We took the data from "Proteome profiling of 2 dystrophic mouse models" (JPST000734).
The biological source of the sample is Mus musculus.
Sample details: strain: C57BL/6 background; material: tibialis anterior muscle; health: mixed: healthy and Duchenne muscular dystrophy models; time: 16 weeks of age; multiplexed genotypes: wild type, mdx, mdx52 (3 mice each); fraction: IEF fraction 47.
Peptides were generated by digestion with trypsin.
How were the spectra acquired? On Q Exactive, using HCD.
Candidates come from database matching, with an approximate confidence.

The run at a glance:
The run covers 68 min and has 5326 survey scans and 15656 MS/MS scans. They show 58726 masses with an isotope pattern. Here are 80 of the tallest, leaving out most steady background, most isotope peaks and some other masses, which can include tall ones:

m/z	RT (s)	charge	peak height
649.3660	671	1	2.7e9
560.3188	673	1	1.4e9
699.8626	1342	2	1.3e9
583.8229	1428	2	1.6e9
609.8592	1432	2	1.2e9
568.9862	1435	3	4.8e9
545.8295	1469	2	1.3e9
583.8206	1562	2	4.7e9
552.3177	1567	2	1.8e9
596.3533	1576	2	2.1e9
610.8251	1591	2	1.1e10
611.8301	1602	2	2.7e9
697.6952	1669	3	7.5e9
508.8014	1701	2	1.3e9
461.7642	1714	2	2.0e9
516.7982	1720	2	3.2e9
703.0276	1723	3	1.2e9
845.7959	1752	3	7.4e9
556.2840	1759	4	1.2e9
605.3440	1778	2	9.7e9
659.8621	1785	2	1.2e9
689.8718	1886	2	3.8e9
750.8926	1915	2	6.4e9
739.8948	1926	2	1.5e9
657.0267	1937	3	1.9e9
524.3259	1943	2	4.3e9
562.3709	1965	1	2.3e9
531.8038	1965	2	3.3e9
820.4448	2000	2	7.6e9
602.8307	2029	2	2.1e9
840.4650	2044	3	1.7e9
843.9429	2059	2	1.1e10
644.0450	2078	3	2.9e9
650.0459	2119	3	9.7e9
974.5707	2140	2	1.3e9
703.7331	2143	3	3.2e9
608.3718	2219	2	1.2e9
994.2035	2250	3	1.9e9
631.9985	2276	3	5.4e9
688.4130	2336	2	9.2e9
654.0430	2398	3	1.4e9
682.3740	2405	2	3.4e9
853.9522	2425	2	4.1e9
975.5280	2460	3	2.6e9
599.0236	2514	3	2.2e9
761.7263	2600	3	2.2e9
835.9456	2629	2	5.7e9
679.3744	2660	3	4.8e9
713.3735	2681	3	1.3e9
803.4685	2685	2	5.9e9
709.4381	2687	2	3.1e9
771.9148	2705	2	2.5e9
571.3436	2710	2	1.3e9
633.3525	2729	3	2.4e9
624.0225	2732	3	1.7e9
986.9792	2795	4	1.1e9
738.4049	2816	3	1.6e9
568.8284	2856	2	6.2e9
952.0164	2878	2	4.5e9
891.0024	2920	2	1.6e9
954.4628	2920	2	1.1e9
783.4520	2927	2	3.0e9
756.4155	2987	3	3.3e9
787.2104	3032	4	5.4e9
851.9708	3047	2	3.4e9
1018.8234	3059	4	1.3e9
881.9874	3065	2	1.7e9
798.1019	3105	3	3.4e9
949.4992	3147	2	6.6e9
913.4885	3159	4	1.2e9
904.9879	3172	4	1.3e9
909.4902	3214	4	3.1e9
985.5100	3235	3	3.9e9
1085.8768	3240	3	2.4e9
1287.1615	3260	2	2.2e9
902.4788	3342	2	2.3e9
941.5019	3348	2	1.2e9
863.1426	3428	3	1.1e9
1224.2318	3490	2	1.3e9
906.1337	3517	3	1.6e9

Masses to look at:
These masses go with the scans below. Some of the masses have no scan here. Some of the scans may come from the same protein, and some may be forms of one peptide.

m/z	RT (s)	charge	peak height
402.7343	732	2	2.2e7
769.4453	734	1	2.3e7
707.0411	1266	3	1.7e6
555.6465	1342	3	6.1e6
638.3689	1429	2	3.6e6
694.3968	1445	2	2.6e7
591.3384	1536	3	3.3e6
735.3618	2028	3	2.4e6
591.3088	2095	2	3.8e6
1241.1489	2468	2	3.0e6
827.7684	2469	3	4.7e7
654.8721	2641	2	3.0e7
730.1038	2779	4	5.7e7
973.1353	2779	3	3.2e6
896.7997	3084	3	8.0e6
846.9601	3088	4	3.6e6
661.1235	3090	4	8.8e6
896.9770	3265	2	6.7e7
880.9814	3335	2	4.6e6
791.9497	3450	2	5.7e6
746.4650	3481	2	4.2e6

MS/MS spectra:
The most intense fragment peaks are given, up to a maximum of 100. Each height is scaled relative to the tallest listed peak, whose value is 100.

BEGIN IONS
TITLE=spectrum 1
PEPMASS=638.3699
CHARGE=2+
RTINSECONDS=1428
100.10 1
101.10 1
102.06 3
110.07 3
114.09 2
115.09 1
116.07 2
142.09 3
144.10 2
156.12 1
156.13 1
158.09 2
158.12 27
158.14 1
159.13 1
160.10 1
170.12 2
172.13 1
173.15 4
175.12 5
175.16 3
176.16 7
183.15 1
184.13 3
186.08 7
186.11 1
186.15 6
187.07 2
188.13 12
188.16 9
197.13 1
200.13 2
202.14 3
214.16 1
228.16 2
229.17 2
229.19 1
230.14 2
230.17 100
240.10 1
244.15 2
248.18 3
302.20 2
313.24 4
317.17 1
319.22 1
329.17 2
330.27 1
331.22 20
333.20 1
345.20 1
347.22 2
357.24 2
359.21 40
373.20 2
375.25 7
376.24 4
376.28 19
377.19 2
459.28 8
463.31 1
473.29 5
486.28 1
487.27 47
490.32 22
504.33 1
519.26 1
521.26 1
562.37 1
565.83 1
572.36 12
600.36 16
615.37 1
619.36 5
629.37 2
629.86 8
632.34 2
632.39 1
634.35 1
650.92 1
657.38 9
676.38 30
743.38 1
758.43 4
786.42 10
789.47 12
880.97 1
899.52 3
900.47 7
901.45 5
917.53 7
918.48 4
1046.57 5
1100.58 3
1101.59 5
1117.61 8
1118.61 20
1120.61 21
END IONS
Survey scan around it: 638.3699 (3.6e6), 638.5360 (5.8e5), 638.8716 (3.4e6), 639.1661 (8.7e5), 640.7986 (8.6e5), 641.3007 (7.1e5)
Interpretation: [TMT6plex]-EQIGENK[TMT6plex] [high]
Peak identities: 230.17 -> tag ion, 487.27 -> b2, 359.21 -> b1, 676.38 -> y4, 490.32 -> y2, 331.22 -> a1, 376.28 -> y1, 600.36 -> b3, 789.47 -> y5, 572.36 -> a3, 786.42 -> b5, 657.38 -> b4, 459.28 -> a2, 629.86 -> prec-17^2, 917.53 -> y6, 619.36 -> y3, 473.29 -> y2-17, 758.43 -> a5, 899.52 -> y6-18, 102.06 -> imm E, 629.37 -> prec-18^2, 187.07 -> int. GE

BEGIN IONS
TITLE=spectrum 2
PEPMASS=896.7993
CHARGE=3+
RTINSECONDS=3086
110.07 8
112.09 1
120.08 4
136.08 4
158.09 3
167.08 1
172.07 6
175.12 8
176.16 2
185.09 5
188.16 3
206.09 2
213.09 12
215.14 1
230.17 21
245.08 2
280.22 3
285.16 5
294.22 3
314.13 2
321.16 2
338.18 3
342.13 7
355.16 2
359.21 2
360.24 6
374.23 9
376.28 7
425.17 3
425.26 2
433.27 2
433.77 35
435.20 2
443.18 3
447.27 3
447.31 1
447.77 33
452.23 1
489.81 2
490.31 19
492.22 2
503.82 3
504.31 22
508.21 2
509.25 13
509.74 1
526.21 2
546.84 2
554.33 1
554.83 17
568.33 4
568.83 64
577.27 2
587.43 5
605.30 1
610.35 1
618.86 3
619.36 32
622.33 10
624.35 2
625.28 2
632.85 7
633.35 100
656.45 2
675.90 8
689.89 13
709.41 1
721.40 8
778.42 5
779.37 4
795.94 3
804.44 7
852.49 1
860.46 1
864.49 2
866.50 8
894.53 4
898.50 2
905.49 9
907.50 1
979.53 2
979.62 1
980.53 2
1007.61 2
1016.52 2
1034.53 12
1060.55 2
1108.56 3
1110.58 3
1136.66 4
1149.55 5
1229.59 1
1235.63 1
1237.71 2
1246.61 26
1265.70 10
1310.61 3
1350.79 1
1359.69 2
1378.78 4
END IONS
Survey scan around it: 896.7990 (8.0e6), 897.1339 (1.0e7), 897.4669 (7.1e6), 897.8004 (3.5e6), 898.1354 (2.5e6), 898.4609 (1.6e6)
Interpretation: [TMT6plex]-K[TMT6plex]C[Carbamidomethyl]FIEEIPDETM[Oxidation]VIGNYR [high]
Peak identities: 633.35 -> b6^2, 568.83 -> b5^2, 447.77 -> b3^2, 1246.61 -> y11-64, 504.31 -> b4^2, 230.17 -> tag ion, 509.25 -> y4, 689.89 -> b7^2, 213.09 -> int. PD, 1034.53 -> y9-64, 622.33 -> y5, 1265.70 -> b6, 374.23 -> b2^2, 905.49 -> y8-64, 721.40 -> y6, 175.12 -> y1, 342.13 -> int. PDE, 804.44 -> y7-64, 172.07 -> int. GN, 185.09 -> int. PD-28, 1149.55 -> y10-64, 587.43 -> b1, 285.16 -> int. IGN, 1136.66 -> b5, 136.08 -> imm Y, 120.08 -> imm F, 894.53 -> b3, 1378.78 -> b7, 294.22 -> b1^2, 795.94 -> b9^2, 1310.61 -> y11, 338.18 -> y2, 1110.58 -> b15-17^2, 158.09 -> y1-17, 443.18 -> int. PDET, 1007.61 -> b4, 1237.71 -> a6, 321.16 -> y2-17, 435.20 -> y3-17, 624.35 -> b6-18^2, 1359.69 -> y12-64, 492.22 -> y4-17, 245.08 -> int. DE, 979.62 -> a4, 605.30 -> y5-17, 452.23 -> y3, 860.46 -> b10^2, 1350.79 -> a7, 112.09 -> imm R-17

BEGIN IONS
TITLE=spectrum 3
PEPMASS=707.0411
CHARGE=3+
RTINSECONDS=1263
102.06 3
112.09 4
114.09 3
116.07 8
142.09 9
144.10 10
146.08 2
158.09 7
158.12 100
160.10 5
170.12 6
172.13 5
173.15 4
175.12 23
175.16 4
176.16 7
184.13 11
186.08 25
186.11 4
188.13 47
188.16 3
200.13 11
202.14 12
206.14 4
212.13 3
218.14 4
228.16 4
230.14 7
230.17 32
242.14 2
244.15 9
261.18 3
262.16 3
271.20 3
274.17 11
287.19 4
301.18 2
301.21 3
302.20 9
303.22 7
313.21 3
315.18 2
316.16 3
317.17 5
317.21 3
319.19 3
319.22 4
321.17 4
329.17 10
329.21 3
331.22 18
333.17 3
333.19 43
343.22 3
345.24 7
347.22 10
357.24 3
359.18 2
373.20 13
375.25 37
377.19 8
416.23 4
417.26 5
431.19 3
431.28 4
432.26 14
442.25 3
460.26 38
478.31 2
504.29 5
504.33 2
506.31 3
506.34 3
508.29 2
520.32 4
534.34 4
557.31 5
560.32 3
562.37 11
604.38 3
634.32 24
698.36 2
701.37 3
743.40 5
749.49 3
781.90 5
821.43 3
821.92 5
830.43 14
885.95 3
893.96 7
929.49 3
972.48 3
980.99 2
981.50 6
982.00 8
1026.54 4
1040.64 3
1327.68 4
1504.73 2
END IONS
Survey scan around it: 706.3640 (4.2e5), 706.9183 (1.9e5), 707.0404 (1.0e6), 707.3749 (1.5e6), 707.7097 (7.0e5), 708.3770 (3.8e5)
Interpretation: [TMT6plex]-TEPPASSNK[TMT6plex]DSVDSAR [fairly high]
Peak identities: 333.19 -> y3, 460.26 -> b2, 230.17 -> tag ion, 634.32 -> y6, 175.12 -> y1, 331.22 -> b1, 830.43 -> y14^2, 432.26 -> a2, 303.22 -> a1, 158.09 -> y1-17, 893.96 -> b13^2, 743.40 -> b10^2, 781.90 -> y13^2, 821.92 -> y14-17^2, 557.31 -> b3, 112.09 -> imm R-17, 431.19 -> y4-17, 885.95 -> y15-18^2, 701.37 -> prec-17^3, 821.43 -> y14-18^2, 316.16 -> y3-17, 102.06 -> imm E, 442.25 -> b2-18, 315.18 -> y3-18

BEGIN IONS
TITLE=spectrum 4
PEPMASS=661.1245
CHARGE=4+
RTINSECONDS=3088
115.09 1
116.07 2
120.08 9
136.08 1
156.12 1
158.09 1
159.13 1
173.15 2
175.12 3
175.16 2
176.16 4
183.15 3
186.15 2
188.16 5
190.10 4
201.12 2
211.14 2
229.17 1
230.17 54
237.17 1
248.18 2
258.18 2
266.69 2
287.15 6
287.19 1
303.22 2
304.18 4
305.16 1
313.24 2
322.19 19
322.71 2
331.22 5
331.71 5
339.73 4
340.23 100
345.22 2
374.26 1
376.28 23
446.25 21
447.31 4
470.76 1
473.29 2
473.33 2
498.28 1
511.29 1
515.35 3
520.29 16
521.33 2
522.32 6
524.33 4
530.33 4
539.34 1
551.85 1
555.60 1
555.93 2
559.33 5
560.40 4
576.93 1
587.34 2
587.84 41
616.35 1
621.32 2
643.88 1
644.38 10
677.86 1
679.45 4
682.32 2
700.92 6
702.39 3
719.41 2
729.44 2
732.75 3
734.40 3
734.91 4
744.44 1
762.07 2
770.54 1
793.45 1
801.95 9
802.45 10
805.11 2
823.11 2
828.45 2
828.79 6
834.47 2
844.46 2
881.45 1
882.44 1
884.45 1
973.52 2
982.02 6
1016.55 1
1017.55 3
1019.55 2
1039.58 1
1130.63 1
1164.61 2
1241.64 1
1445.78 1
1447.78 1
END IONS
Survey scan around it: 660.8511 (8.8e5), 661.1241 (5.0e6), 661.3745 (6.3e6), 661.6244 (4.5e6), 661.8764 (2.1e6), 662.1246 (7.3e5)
Interpretation: [TMT6plex]-TDLE[Methyl]K[TMT6plex]DIISDTSGDFRK[TMT6plex] [fairly high]
Peak identities: 340.23 -> y3^2, 230.17 -> tag ion, 587.84 -> b6^2, 376.28 -> y1, 446.25 -> b2, 520.29 -> y7^2, 644.38 -> b7^2, 802.45 -> b10^2 13C, 120.08 -> imm F, 801.95 -> b10^2, 700.92 -> b8^2, 982.02 -> b14^2, 559.33 -> b3, 331.71 -> y3-17^2, 331.22 -> b1, 304.18 -> int. FR, 679.45 -> y3, 530.33 -> b5^2, 734.91 -> y11^2 13C, 734.40 -> y11^2, 702.39 -> b4, 515.35 -> y2-17, 732.75 -> y15^3, 258.18 -> y2-17^2, 729.44 -> int. DLE[Methyl]K[TMT6plex], 621.32 -> y9^2, 303.22 -> a1, 266.69 -> y2^2, 201.12 -> int. IS, 834.47 -> y5-17, 473.29 -> int. K[TMT6plex]D, 1241.64 -> y9, 744.44 -> b9^2, 1039.58 -> y7, 677.86 -> y10^2, 616.35 -> int. E[Methyl]K[TMT6plex]D, 511.29 -> y7-18^2

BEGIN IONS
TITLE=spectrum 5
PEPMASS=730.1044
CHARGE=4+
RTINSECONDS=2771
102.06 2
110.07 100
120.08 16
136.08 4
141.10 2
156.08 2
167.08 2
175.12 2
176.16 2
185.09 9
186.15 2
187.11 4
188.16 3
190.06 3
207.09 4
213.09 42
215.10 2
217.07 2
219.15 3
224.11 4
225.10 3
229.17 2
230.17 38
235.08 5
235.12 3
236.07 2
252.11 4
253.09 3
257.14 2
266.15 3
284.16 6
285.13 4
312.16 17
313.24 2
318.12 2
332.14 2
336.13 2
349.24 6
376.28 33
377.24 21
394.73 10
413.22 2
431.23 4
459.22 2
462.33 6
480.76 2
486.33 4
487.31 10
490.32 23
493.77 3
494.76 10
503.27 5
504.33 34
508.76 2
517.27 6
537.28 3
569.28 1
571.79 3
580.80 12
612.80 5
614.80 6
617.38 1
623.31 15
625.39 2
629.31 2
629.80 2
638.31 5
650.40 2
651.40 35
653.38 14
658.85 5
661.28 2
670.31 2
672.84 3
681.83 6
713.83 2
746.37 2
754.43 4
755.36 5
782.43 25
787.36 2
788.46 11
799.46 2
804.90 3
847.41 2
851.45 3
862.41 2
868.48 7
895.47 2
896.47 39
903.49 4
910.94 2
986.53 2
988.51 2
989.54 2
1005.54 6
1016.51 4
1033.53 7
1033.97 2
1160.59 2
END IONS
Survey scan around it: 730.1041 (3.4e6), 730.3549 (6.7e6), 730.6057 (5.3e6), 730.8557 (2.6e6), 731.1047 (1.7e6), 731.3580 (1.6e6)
Interpretation: [TMT6plex]-FIYENHPDVFSDSSM[Oxidation]DHFQK[TMT6plex] [high]
Peak identities: 110.07 -> imm H, 213.09 -> int. PD, 896.47 -> b5, 230.17 -> tag ion, 651.40 -> y3, 504.33 -> y2, 376.28 -> y1, 782.43 -> b4, 490.32 -> b2, 377.24 -> b1, 312.16 -> int. PDV, 120.08 -> imm F, 623.31 -> b8^2, 653.38 -> b3, 580.80 -> y8-64^2, 788.46 -> y4, 394.73 -> y4^2, 487.31 -> y2-17, 185.09 -> int. PD-28, 1033.53 -> b6, 868.48 -> a5, 1005.54 -> a6, 349.24 -> a1, 681.83 -> y10-64^2, 462.33 -> a2, 517.27 -> b6^2, 614.80 -> b8-17^2, 612.80 -> y8^2, 755.36 -> y11-64^2, 638.31 -> y9-64^2, 187.11 -> int. DV-28, 754.43 -> a4, 903.49 -> y5, 252.11 -> int. NH, 224.11 -> int. NH-28, 486.33 -> y2-18, 1016.51 -> b6-17, 136.08 -> imm Y, 285.13 -> int. HF, 672.84 -> b9^2, 235.12 -> int. HP, 225.10 -> int. DH-28, 253.09 -> int. DH, 537.28 -> y7-64^2, 257.14 -> int. HF-28, 625.39 -> a3, 459.22 -> int. PDVF, 215.10 -> int. DV, 1160.59 -> y8-64, 986.53 -> y6-64, 661.28 -> int. PDVFSD, 713.83 -> y10^2, 102.06 -> imm E, 847.41 -> b12^2, 508.76 -> b6-17^2, 670.31 -> y9^2, 787.36 -> y11^2, 569.28 -> y7^2

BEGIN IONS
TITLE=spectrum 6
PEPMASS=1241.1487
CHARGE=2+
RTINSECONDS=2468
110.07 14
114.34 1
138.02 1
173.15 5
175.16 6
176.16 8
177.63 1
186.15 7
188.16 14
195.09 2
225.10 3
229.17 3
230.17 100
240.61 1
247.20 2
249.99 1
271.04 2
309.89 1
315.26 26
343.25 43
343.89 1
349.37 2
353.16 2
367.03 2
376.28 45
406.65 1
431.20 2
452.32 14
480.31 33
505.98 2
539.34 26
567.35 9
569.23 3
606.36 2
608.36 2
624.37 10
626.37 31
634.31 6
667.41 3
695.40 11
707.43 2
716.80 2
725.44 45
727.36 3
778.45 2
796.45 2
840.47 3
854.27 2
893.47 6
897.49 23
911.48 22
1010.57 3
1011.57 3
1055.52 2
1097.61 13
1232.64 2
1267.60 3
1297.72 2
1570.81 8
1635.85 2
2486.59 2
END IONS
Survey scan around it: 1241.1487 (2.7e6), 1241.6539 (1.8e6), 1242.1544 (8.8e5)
Interpretation: [TMT6plex]-LHSGATDSGETVSIGDVSYK[TMT6plex] [high]
Peak identities: 230.17 -> tag ion, 376.28 -> y1, 725.44 -> y4, 343.25 -> b1, 480.31 -> b2, 626.37 -> y3, 539.34 -> y2, 315.26 -> a1, 897.49 -> y6, 911.48 -> b7, 110.07 -> imm H, 452.32 -> a2, 1097.61 -> y8, 695.40 -> b5, 624.37 -> b4, 567.35 -> b3, 1570.81 -> y13, 634.31 -> b11-18^2, 893.47 -> b7-18, 840.47 -> y5, 225.10 -> int. HS, 1011.57 -> y7 13C, 667.41 -> a5, 727.36 -> b13-18^2, 1010.57 -> y7, 1267.60 -> b11-18, 778.45 -> b6-18, 796.45 -> b6, 608.36 -> y3-18, 1297.72 -> y10, 707.43 -> y4-18, 1232.64 -> prec-17^2, 606.36 -> b4-18, 1055.52 -> b9, 353.16 -> int. HSGA

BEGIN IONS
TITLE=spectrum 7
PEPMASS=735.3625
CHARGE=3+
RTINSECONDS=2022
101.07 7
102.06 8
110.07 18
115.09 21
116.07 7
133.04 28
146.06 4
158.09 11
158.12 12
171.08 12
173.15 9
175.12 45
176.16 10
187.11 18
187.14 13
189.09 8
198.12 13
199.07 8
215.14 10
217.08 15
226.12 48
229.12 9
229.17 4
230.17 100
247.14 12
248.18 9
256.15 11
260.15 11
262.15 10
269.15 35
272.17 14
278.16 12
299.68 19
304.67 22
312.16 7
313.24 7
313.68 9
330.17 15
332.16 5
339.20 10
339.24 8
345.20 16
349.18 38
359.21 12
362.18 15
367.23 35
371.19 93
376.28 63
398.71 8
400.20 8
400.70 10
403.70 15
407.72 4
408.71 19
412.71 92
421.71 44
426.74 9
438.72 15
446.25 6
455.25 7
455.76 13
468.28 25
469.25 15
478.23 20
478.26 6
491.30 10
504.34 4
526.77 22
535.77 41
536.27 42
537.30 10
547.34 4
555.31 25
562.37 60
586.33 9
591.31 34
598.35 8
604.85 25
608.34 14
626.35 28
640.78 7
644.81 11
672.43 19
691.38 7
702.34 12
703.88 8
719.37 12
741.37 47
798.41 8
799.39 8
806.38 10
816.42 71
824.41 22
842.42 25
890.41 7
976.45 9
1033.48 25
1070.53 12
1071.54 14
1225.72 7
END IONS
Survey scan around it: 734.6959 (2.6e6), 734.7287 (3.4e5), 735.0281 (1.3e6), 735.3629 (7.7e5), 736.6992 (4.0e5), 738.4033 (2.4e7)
Interpretation: [TMT6plex]-HTSADTLDVGC[Carbamidomethyl]PQLESSR at M+2 [high]
Peak identities: 230.17 -> tag ion, 371.19 -> b5^2, 412.71 -> b6-18^2, 816.42 -> y7, 226.12 -> int. PQ, 741.37 -> b5, 175.12 -> y1, 421.71 -> b6^2, 536.27 -> b8^2 13C, 535.77 -> b8^2, 349.18 -> y3, 367.23 -> b1, 269.15 -> b3-18^2, 591.31 -> y5, 133.04 -> imm C(cam), 626.35 -> b4, 1033.48 -> y9, 555.31 -> b3, 468.28 -> b2, 842.42 -> b6, 304.67 -> b4-18^2, 824.41 -> b6-18, 526.77 -> b8-18^2, 478.23 -> y4, 408.71 -> y7^2, 110.07 -> imm H, 330.17 -> int. DTL, 469.25 -> b7-18^2, 362.18 -> b5-18^2, 217.08 -> int. DT, 608.34 -> b4-18, 1071.54 -> b8 13C, 198.12 -> int. PQ-28, 187.14 -> int. TL-28, 719.37 -> y6, 702.34 -> y6-17, 1070.53 -> b8, 171.08 -> int. TS-18, 278.16 -> b3^2, 158.09 -> y1-17, 806.38 -> b13^2, 339.20 -> int. PQL, 215.14 -> int. TL, 262.15 -> y2, 400.70 -> y7-17^2 13C, 537.30 -> b3-18, 313.68 -> b4^2, 229.12 -> int. LD, 976.45 -> y8, 598.35 -> a4, 339.24 -> a1, 199.07 -> int. DT-18, 798.41 -> y7-18, 400.20 -> y7-17^2, 189.09 -> int. TS, 799.39 -> y7-17, 102.06 -> imm E, 312.16 -> int. DTL-18, 101.07 -> imm Q, 478.26 -> b7^2, 332.16 -> y3-17

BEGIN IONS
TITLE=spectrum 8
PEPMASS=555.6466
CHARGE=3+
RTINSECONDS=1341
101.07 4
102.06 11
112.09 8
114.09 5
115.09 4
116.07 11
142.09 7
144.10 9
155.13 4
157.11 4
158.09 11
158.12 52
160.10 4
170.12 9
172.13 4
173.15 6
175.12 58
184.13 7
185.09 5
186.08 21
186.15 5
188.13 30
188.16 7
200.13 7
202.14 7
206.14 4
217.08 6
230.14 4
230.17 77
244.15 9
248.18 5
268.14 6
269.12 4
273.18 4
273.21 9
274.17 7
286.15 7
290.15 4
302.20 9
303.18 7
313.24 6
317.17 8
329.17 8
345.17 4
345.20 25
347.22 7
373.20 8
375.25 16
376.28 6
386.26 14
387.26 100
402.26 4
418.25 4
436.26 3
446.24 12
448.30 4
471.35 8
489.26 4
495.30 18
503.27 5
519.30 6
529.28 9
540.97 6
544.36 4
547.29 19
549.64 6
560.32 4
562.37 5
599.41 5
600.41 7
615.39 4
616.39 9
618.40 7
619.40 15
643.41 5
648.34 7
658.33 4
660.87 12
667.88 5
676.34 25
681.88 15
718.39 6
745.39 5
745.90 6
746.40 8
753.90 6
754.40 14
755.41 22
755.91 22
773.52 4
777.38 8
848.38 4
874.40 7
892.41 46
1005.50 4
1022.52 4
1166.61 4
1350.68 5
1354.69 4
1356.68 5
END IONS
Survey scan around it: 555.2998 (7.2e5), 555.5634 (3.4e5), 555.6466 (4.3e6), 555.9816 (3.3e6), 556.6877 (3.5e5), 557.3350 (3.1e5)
Interpretation: [TMT6plex]-DTTETDLK[TMT6plex]QR [high]
Peak identities: 387.26 -> y4^2, 230.17 -> tag ion, 175.12 -> y1, 892.41 -> b6, 345.20 -> b1, 676.34 -> b4, 547.29 -> b3, 495.30 -> y6^2, 681.88 -> b8^2, 660.87 -> y9^2, 446.24 -> b2, 102.06 -> imm E, 158.09 -> y1-17, 529.28 -> b3-18, 112.09 -> imm R-17, 777.38 -> b5, 286.15 -> y2-17, 303.18 -> y2, 648.34 -> a4, 874.40 -> b6-18, 549.64 -> prec-18^3, 519.30 -> a3, 599.41 -> int. LK[TMT6plex]Q, 643.41 -> y3-17, 418.25 -> a2, 157.11 -> y1-18, 1005.50 -> b7, 658.33 -> b4-18, 101.07 -> imm Q, 773.52 -> y4, 436.26 -> y5-17^2

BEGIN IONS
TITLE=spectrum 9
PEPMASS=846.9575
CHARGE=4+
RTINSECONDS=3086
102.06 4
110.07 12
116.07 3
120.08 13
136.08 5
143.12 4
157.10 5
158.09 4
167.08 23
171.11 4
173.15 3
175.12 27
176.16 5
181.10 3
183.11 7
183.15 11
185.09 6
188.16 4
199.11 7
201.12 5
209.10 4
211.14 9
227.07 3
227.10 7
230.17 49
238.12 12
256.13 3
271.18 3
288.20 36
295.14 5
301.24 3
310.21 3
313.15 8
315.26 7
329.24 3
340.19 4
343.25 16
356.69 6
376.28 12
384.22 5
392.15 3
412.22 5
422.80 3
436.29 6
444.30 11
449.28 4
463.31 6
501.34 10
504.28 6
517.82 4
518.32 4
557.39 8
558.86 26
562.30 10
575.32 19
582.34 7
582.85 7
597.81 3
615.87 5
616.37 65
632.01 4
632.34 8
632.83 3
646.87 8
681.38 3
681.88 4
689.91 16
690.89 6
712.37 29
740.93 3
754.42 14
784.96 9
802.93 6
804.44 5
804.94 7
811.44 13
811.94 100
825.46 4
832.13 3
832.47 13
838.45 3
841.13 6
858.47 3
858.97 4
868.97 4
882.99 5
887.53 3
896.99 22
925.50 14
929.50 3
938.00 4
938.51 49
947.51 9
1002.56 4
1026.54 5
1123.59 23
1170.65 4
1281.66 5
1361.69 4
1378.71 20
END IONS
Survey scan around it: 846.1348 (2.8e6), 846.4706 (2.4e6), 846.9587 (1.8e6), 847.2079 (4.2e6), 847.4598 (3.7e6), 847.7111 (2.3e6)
Interpretation: [TMT6plex]-ITISK[TMT6plex]N[Deamidated]DFEDAVTIPSAPTNVHASEIR [high]
Peak identities: 811.94 -> b10^2, 616.37 -> b7^2, 230.17 -> tag ion, 938.51 -> b13-18^2, 288.20 -> y2, 712.37 -> y6, 175.12 -> y1, 558.86 -> b6^2, 167.08 -> int. PS-18, 1123.59 -> y10, 896.99 -> b12^2, 1378.71 -> y13, 575.32 -> y5, 343.25 -> b1, 689.91 -> b8^2, 754.42 -> b9^2, 811.44 -> y7, 120.08 -> imm F, 238.12 -> int. PSA-18, 110.07 -> imm H, 183.15 -> int. IP-28, 444.30 -> b2, 562.30 -> y10^2, 501.34 -> b5^2, 211.14 -> int. IP, 947.51 -> b13^2, 313.15 -> int. PTN, 557.39 -> b3, 315.26 -> a1, 183.11 -> int. IS-18, 199.11 -> int. PT, 504.28 -> y4, 185.09 -> int. PS, 802.93 -> b10-18^2, 356.69 -> y6^2, 157.10 -> int. PS-28, 295.14 -> int. PTN-18, 201.12 -> int. IS, 1281.66 -> y12, 412.22 -> int. PTNV, 1026.54 -> y9, 209.10 -> int. HA, 171.11 -> int. AV, 102.06 -> imm E, 158.09 -> y1-17, 1361.69 -> y13-17, 143.12 -> int. AV-28, 597.81 -> y11^2, 181.10 -> int. PT-18, 392.15 -> int. DFE, 256.13 -> int. PSA, 838.45 -> b11-18^2, 271.18 -> y2-17

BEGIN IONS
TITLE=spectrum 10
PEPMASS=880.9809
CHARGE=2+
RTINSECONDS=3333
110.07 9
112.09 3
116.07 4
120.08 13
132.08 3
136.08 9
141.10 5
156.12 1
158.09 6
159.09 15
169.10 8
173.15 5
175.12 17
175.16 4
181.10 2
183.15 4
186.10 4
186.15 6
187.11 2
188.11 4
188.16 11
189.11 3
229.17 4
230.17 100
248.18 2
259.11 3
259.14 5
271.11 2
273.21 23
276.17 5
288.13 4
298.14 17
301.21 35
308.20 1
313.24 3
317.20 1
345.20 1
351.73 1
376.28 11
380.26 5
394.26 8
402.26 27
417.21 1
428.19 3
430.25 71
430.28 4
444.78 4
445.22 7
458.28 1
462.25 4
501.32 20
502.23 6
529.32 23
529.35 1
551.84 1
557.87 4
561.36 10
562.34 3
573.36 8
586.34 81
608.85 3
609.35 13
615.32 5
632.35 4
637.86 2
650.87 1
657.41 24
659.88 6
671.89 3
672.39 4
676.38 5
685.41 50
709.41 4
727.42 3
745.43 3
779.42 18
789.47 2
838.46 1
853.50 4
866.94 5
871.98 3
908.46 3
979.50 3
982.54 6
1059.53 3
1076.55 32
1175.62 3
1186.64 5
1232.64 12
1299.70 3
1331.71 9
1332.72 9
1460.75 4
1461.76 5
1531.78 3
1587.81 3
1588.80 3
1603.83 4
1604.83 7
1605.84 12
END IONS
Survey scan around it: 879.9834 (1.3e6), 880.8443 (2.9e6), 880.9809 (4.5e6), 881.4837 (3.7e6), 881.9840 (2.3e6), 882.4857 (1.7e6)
Interpretation: [TMT6plex]-AEVGVPAEFGIWTR [high]
Peak identities: 230.17 -> tag ion, 586.34 -> b4, 430.25 -> b2, 685.41 -> b5, 301.21 -> b1, 1076.55 -> y9, 402.26 -> a2, 657.41 -> a5, 273.21 -> a1, 529.32 -> b3, 501.32 -> a3, 779.42 -> y6, 175.12 -> y1, 298.14 -> int. PAE, 159.09 -> imm W, 120.08 -> imm F, 1232.64 -> y11, 1331.71 -> y12, 1332.72 -> y12 13C, 169.10 -> int. PA, 445.22 -> y3-17, 982.54 -> b8, 158.09 -> y1-17, 502.23 -> int. PAEFG, 1186.64 -> b10, 259.14 -> y2-17, 276.17 -> y2, 1461.76 -> y13 13C, 141.10 -> int. PA-28, 615.32 -> int. PAEFGI, 853.50 -> b7, 632.35 -> y5, 1460.75 -> y13, 462.25 -> y3, 288.13 -> int. WT, 871.98 -> prec-18^2, 1175.62 -> y10, 979.50 -> y8, 908.46 -> y7, 112.09 -> imm R-17, 1059.53 -> y9-17

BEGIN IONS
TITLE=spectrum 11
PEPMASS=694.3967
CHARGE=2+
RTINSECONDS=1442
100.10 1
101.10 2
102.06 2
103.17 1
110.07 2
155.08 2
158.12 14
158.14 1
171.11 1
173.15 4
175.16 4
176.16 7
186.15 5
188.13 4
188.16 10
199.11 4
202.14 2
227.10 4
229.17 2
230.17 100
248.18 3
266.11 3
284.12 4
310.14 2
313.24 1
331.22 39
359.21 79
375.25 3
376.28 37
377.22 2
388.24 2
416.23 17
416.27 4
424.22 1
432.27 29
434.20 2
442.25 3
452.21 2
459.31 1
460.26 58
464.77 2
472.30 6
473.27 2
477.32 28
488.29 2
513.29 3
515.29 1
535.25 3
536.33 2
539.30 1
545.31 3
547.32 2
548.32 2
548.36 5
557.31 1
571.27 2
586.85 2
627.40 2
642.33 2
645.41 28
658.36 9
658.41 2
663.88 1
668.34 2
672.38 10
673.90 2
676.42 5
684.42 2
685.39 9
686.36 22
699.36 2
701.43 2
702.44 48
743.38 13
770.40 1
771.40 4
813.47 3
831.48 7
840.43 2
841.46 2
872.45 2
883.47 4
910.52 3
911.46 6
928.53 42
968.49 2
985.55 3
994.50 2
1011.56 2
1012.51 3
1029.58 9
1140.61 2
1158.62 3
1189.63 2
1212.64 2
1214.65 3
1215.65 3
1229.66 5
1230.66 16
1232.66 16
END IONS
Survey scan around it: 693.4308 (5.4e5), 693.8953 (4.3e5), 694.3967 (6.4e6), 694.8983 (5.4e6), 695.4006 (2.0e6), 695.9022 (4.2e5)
Interpretation: [TMT6plex]-ETPEGPATK[TMT6plex] [high]
Peak identities: 230.17 -> tag ion, 359.21 -> b1, 460.26 -> b2, 702.44 -> y5, 928.53 -> y7, 331.22 -> a1, 376.28 -> y1, 432.27 -> a2, 645.41 -> y4, 477.32 -> y2, 686.36 -> b4, 743.38 -> b5, 658.36 -> a4, 1029.58 -> y8, 685.39 -> prec-18^2, 831.48 -> y6, 911.46 -> b7, 548.36 -> y3, 883.47 -> a7, 199.11 -> int. TP, 227.10 -> int. PE, 284.12 -> int. PEG, 442.25 -> b2-18, 910.52 -> y7-18, 1012.51 -> b8, 266.11 -> int. PEG-18, 813.47 -> y6-18, 464.77 -> y7^2, 155.08 -> int. GP, 452.21 -> int. PEGPA, 994.50 -> b8-18, 1011.56 -> y8-18, 840.43 -> b6, 627.40 -> y4-18, 668.34 -> b4-18, 684.42 -> y5-18, 102.06 -> imm E, 515.29 -> y8^2, 459.31 -> y2-18, 539.30 -> b3-18, 557.31 -> b3, 171.11 -> int. TP-28

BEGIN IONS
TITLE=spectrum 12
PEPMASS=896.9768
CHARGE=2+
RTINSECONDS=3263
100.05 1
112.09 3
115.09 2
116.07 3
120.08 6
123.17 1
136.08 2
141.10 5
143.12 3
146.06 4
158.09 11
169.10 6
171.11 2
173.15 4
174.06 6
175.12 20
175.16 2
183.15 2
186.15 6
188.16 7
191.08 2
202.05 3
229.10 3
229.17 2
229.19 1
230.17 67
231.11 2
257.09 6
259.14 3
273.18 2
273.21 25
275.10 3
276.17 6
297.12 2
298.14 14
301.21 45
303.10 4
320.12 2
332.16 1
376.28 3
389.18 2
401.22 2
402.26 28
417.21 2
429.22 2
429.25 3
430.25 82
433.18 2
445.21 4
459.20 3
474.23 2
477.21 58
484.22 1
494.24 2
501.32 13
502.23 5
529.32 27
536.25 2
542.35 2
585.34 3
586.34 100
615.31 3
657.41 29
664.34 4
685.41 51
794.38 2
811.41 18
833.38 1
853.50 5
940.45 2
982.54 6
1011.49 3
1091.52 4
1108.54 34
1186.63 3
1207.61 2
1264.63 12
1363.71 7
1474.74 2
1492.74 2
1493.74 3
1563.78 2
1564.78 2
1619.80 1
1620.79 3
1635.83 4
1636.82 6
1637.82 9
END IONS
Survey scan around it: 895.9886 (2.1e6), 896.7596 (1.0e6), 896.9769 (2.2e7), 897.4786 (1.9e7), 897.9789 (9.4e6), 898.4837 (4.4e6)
Relative to scan 10, the neutral mass is about 31.99 Da heavier. Recurring here: scan 10's b3, b4, b5, b7, b8, b10, y1 and y2. Moved by the same mass: that scan's y3 to 494.24, y5 to 664.34, y6 to 811.41, y7 to 940.45, y8 to 1011.49.
Interpretation: [TMT6plex]-AEVGVPAEFGIW[Dioxidation]TR [fairly high]
Peak identities: 586.34 -> b4, 430.25 -> b2, 230.17 -> tag ion, 477.21 -> y3-17, 685.41 -> b5, 301.21 -> b1, 1108.54 -> y9, 657.41 -> a5, 402.26 -> a2, 529.32 -> b3, 273.21 -> a1, 175.12 -> y1, 811.41 -> y6, 298.14 -> int. PAE, 501.32 -> a3, 1264.63 -> y11, 158.09 -> y1-17, 1363.71 -> y12, 169.10 -> int. PA, 276.17 -> y2, 120.08 -> imm F, 982.54 -> b8, 141.10 -> int. PA-28, 853.50 -> b7, 502.23 -> int. PAEFG, 1091.52 -> y9-17, 445.21 -> int. PAEF, 664.34 -> y5, 259.14 -> y2-17, 112.09 -> imm R-17, 1493.74 -> y13 13C, 1186.63 -> b10, 615.31 -> int. PAEFGI, 143.12 -> int. GI-28, 1011.49 -> y8, 494.24 -> y3, 320.12 -> int. W[Dioxidation]T, 171.11 -> int. GI, 940.45 -> y7, 1492.74 -> y13, 794.38 -> y6-17, 389.18 -> int. GIW[Dioxidation], 1207.61 -> y10, 1474.74 -> y13-18, 536.25 -> int. FGIW[Dioxidation], 332.16 -> int. IW[Dioxidation]

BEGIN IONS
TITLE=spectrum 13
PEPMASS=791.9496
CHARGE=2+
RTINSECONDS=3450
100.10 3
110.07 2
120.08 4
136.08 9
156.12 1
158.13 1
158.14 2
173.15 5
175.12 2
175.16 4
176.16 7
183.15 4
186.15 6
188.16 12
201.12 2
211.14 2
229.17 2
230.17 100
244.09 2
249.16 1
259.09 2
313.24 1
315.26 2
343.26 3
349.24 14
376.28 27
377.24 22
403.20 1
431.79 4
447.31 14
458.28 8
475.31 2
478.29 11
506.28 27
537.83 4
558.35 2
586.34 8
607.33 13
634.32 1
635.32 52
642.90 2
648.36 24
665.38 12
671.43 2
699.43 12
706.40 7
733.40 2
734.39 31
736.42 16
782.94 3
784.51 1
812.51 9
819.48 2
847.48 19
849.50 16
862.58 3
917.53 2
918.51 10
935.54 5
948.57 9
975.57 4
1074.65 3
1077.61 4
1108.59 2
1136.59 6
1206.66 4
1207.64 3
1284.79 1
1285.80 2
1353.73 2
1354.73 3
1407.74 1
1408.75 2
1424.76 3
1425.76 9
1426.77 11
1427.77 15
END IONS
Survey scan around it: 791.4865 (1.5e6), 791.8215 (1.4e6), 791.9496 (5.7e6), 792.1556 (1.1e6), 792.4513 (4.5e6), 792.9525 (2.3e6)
Interpretation: [TMT6plex]-FEEVLAW[Dioxidation]AK[TMT6plex] [fairly high]
Peak identities: 230.17 -> tag ion, 635.32 -> b3, 734.39 -> b4, 376.28 -> y1, 506.28 -> b2, 648.36 -> y3-17, 377.24 -> b1, 847.48 -> b5, 736.42 -> y4, 849.50 -> y5, 349.24 -> a1, 447.31 -> y2, 607.33 -> a3, 665.38 -> y3, 478.29 -> a2, 918.51 -> b6, 948.57 -> y6, 706.40 -> a4, 1136.59 -> b7, 1077.61 -> y7, 1206.66 -> y8, 120.08 -> imm F, 782.94 -> prec-18^2, 819.48 -> a5, 259.09 -> int. EE, 1108.59 -> a7, 403.20 -> int. LAW[Dioxidation]

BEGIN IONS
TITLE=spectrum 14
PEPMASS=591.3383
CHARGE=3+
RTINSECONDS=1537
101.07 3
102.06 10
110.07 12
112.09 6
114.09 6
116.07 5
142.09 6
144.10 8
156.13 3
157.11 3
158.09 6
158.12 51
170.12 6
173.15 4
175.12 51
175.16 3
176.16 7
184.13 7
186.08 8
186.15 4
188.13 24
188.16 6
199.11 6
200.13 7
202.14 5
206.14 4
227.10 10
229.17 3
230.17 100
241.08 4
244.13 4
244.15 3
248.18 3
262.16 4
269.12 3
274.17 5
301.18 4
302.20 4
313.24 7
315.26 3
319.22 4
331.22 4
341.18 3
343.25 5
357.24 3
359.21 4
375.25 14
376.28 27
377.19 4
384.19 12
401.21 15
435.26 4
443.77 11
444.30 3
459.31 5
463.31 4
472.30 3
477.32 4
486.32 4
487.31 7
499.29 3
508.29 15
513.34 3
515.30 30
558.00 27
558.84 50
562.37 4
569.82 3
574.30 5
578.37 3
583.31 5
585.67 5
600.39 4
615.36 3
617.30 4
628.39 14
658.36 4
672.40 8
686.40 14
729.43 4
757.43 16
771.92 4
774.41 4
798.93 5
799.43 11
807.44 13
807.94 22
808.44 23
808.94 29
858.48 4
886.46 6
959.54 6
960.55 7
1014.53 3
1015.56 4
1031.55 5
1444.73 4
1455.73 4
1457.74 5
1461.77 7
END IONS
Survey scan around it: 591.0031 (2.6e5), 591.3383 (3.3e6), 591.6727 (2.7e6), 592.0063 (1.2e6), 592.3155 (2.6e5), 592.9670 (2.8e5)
Interpretation: [TMT6plex]-GK[Succinyl]LEEQK[TMT6plex]PER [fairly high]
Peak identities: 230.17 -> tag ion, 175.12 -> y1, 515.30 -> b2, 757.43 -> b4, 508.29 -> y6^2, 401.21 -> y3, 628.39 -> b3, 686.40 -> b7^2, 384.19 -> y3-17, 443.77 -> y5^2, 102.06 -> imm E, 487.31 -> a2, 112.09 -> imm R-17, 158.09 -> y1-17, 585.67 -> prec-17^3, 600.39 -> a3, 435.26 -> y5-17^2, 615.36 -> int. EQK[TMT6plex], 1014.53 -> b6, 101.07 -> imm Q, 499.29 -> y6-18^2, 157.11 -> y1-18

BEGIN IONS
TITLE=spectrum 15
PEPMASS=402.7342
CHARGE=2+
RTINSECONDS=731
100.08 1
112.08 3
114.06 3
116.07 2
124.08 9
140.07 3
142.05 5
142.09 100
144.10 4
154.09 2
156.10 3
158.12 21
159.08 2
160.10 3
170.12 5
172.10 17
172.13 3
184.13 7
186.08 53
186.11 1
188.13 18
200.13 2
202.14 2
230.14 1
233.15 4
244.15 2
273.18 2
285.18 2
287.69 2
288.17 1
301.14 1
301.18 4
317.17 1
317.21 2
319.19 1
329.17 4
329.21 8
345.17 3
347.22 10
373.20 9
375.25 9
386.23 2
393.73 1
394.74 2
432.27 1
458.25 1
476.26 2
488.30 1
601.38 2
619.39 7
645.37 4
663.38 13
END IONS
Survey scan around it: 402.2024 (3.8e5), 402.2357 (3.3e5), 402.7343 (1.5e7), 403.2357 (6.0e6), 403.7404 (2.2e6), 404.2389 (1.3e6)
Interpretation: no confident match

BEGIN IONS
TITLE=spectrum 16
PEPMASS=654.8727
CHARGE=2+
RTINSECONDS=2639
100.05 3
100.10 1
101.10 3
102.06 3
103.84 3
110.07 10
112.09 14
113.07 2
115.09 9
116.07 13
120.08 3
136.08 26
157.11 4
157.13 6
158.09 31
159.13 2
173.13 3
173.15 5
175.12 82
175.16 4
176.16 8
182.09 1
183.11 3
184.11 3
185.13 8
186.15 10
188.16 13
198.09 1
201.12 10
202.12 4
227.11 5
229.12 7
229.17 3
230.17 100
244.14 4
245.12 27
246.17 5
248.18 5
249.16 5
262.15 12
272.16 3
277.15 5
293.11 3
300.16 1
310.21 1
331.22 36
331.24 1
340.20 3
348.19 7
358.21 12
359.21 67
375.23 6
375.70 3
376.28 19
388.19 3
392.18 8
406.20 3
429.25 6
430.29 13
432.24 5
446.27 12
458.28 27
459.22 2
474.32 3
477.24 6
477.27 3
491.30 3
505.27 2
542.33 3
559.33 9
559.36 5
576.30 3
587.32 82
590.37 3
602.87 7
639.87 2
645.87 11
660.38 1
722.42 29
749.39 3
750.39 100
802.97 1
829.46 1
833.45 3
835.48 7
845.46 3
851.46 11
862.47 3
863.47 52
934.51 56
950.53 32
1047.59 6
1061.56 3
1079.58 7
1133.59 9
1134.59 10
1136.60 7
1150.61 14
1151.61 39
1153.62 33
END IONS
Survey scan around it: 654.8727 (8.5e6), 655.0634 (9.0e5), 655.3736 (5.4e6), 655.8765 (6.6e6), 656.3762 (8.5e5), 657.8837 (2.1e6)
Interpretation: [TMT6plex]-EVEYIALSR [high]
Peak identities: 750.39 -> b4, 230.17 -> tag ion, 175.12 -> y1, 587.32 -> b3, 359.21 -> b1, 934.51 -> b6, 863.47 -> b5, 331.22 -> a1, 950.53 -> y8, 158.09 -> y1-17, 722.42 -> y6, 458.28 -> b2, 245.12 -> y2-17, 136.08 -> imm Y, 112.09 -> imm R-17, 430.29 -> a2, 358.21 -> y3-17, 446.27 -> y4, 262.15 -> y2, 645.87 -> prec-18^2, 851.46 -> y7, 201.12 -> int. LS, 559.33 -> a3, 392.18 -> int. VEY, 185.13 -> int. IA, 348.19 -> int. YIA, 835.48 -> a5, 229.12 -> int. VE, 429.25 -> y4-17, 1047.59 -> b7, 375.23 -> y3, 157.13 -> int. IA-28, 477.24 -> int. EYIA, 277.15 -> int. YI, 559.36 -> y5, 249.16 -> int. YI-28, 157.11 -> y1-18, 244.14 -> y2-18, 293.11 -> int. EY, 173.13 -> int. LS-28, 406.20 -> int. EYI, 272.16 -> int. ALS, 183.11 -> int. LS-18, 542.33 -> y5-17, 833.45 -> y7-18, 388.19 -> int. EYI-18, 102.06 -> imm E, 845.46 -> b5-18, 505.27 -> int. VEYI

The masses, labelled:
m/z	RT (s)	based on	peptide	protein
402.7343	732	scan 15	unknown	-
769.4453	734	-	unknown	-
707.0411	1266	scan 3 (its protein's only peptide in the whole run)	[TMT6plex]-TEPPASSNK[TMT6plex]DSVDSAR	Fndc3a (rests on one peptide)
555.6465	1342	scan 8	[TMT6plex]-DTTETDLK[TMT6plex]QR	Vwa8
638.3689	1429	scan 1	[TMT6plex]-EQIGENK[TMT6plex]	Dst (or a close relative)
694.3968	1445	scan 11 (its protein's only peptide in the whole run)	[TMT6plex]-ETPEGPATK[TMT6plex]	Mavs (rests on one peptide)
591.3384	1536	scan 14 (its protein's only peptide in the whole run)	[TMT6plex]-GK[Succinyl]LEEQK[TMT6plex]PER	Tpt1 (rests on one peptide)
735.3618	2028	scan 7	[TMT6plex]-HTSADTLDVGC[Carbamidomethyl]PQLESSR at M+2	Dst
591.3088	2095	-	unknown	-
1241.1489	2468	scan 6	[TMT6plex]-LHSGATDSGETVSIGDVSYK[TMT6plex]	Vwa8
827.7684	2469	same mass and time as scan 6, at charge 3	[TMT6plex]-LHSGATDSGETVSIGDVSYK[TMT6plex]	Vwa8
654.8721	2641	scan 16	[TMT6plex]-EVEYIALSR	Vwa8
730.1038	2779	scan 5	[TMT6plex]-FIYENHPDVFSDSSM[Oxidation]DHFQK[TMT6plex]	Myoz1
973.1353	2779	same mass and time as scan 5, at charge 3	[TMT6plex]-FIYENHPDVFSDSSM[Oxidation]DHFQK[TMT6plex]	Myoz1
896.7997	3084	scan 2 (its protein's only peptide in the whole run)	[TMT6plex]-K[TMT6plex]C[Carbamidomethyl]FIEEIPDETM[Oxidation]VIGNYR	Tmed9 (rests on one peptide)
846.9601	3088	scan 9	[TMT6plex]-ITISK[TMT6plex]N[Deamidated]DFEDAVTIPSAPTNVHASEIR	Myom3
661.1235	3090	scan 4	[TMT6plex]-TDLE[Methyl]K[TMT6plex]DIISDTSGDFRK[TMT6plex]	Anxa2
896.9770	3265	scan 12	[TMT6plex]-AEVGVPAEFGIW[Dioxidation]TR	Flna
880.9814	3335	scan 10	[TMT6plex]-AEVGVPAEFGIWTR	Flna
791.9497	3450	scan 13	[TMT6plex]-FEEVLAW[Dioxidation]AK[TMT6plex]	Dst
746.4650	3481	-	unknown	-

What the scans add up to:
- Scans 1, 7 and 13: 3 peptides of Dystonin (Dst, Q91ZU6). These scans cover residues 3032-3049, 5905-5911 and 6834-6842 of its 7393 residues. 1 of the peptides could also come from a close relative.
- Scans 6, 8 and 16: 3 peptides of von Willebrand factor A domain-containing protein 8 (Vwa8, Q8CC88). These scans cover residues 46-65 and 129-147 of its 1905 residues.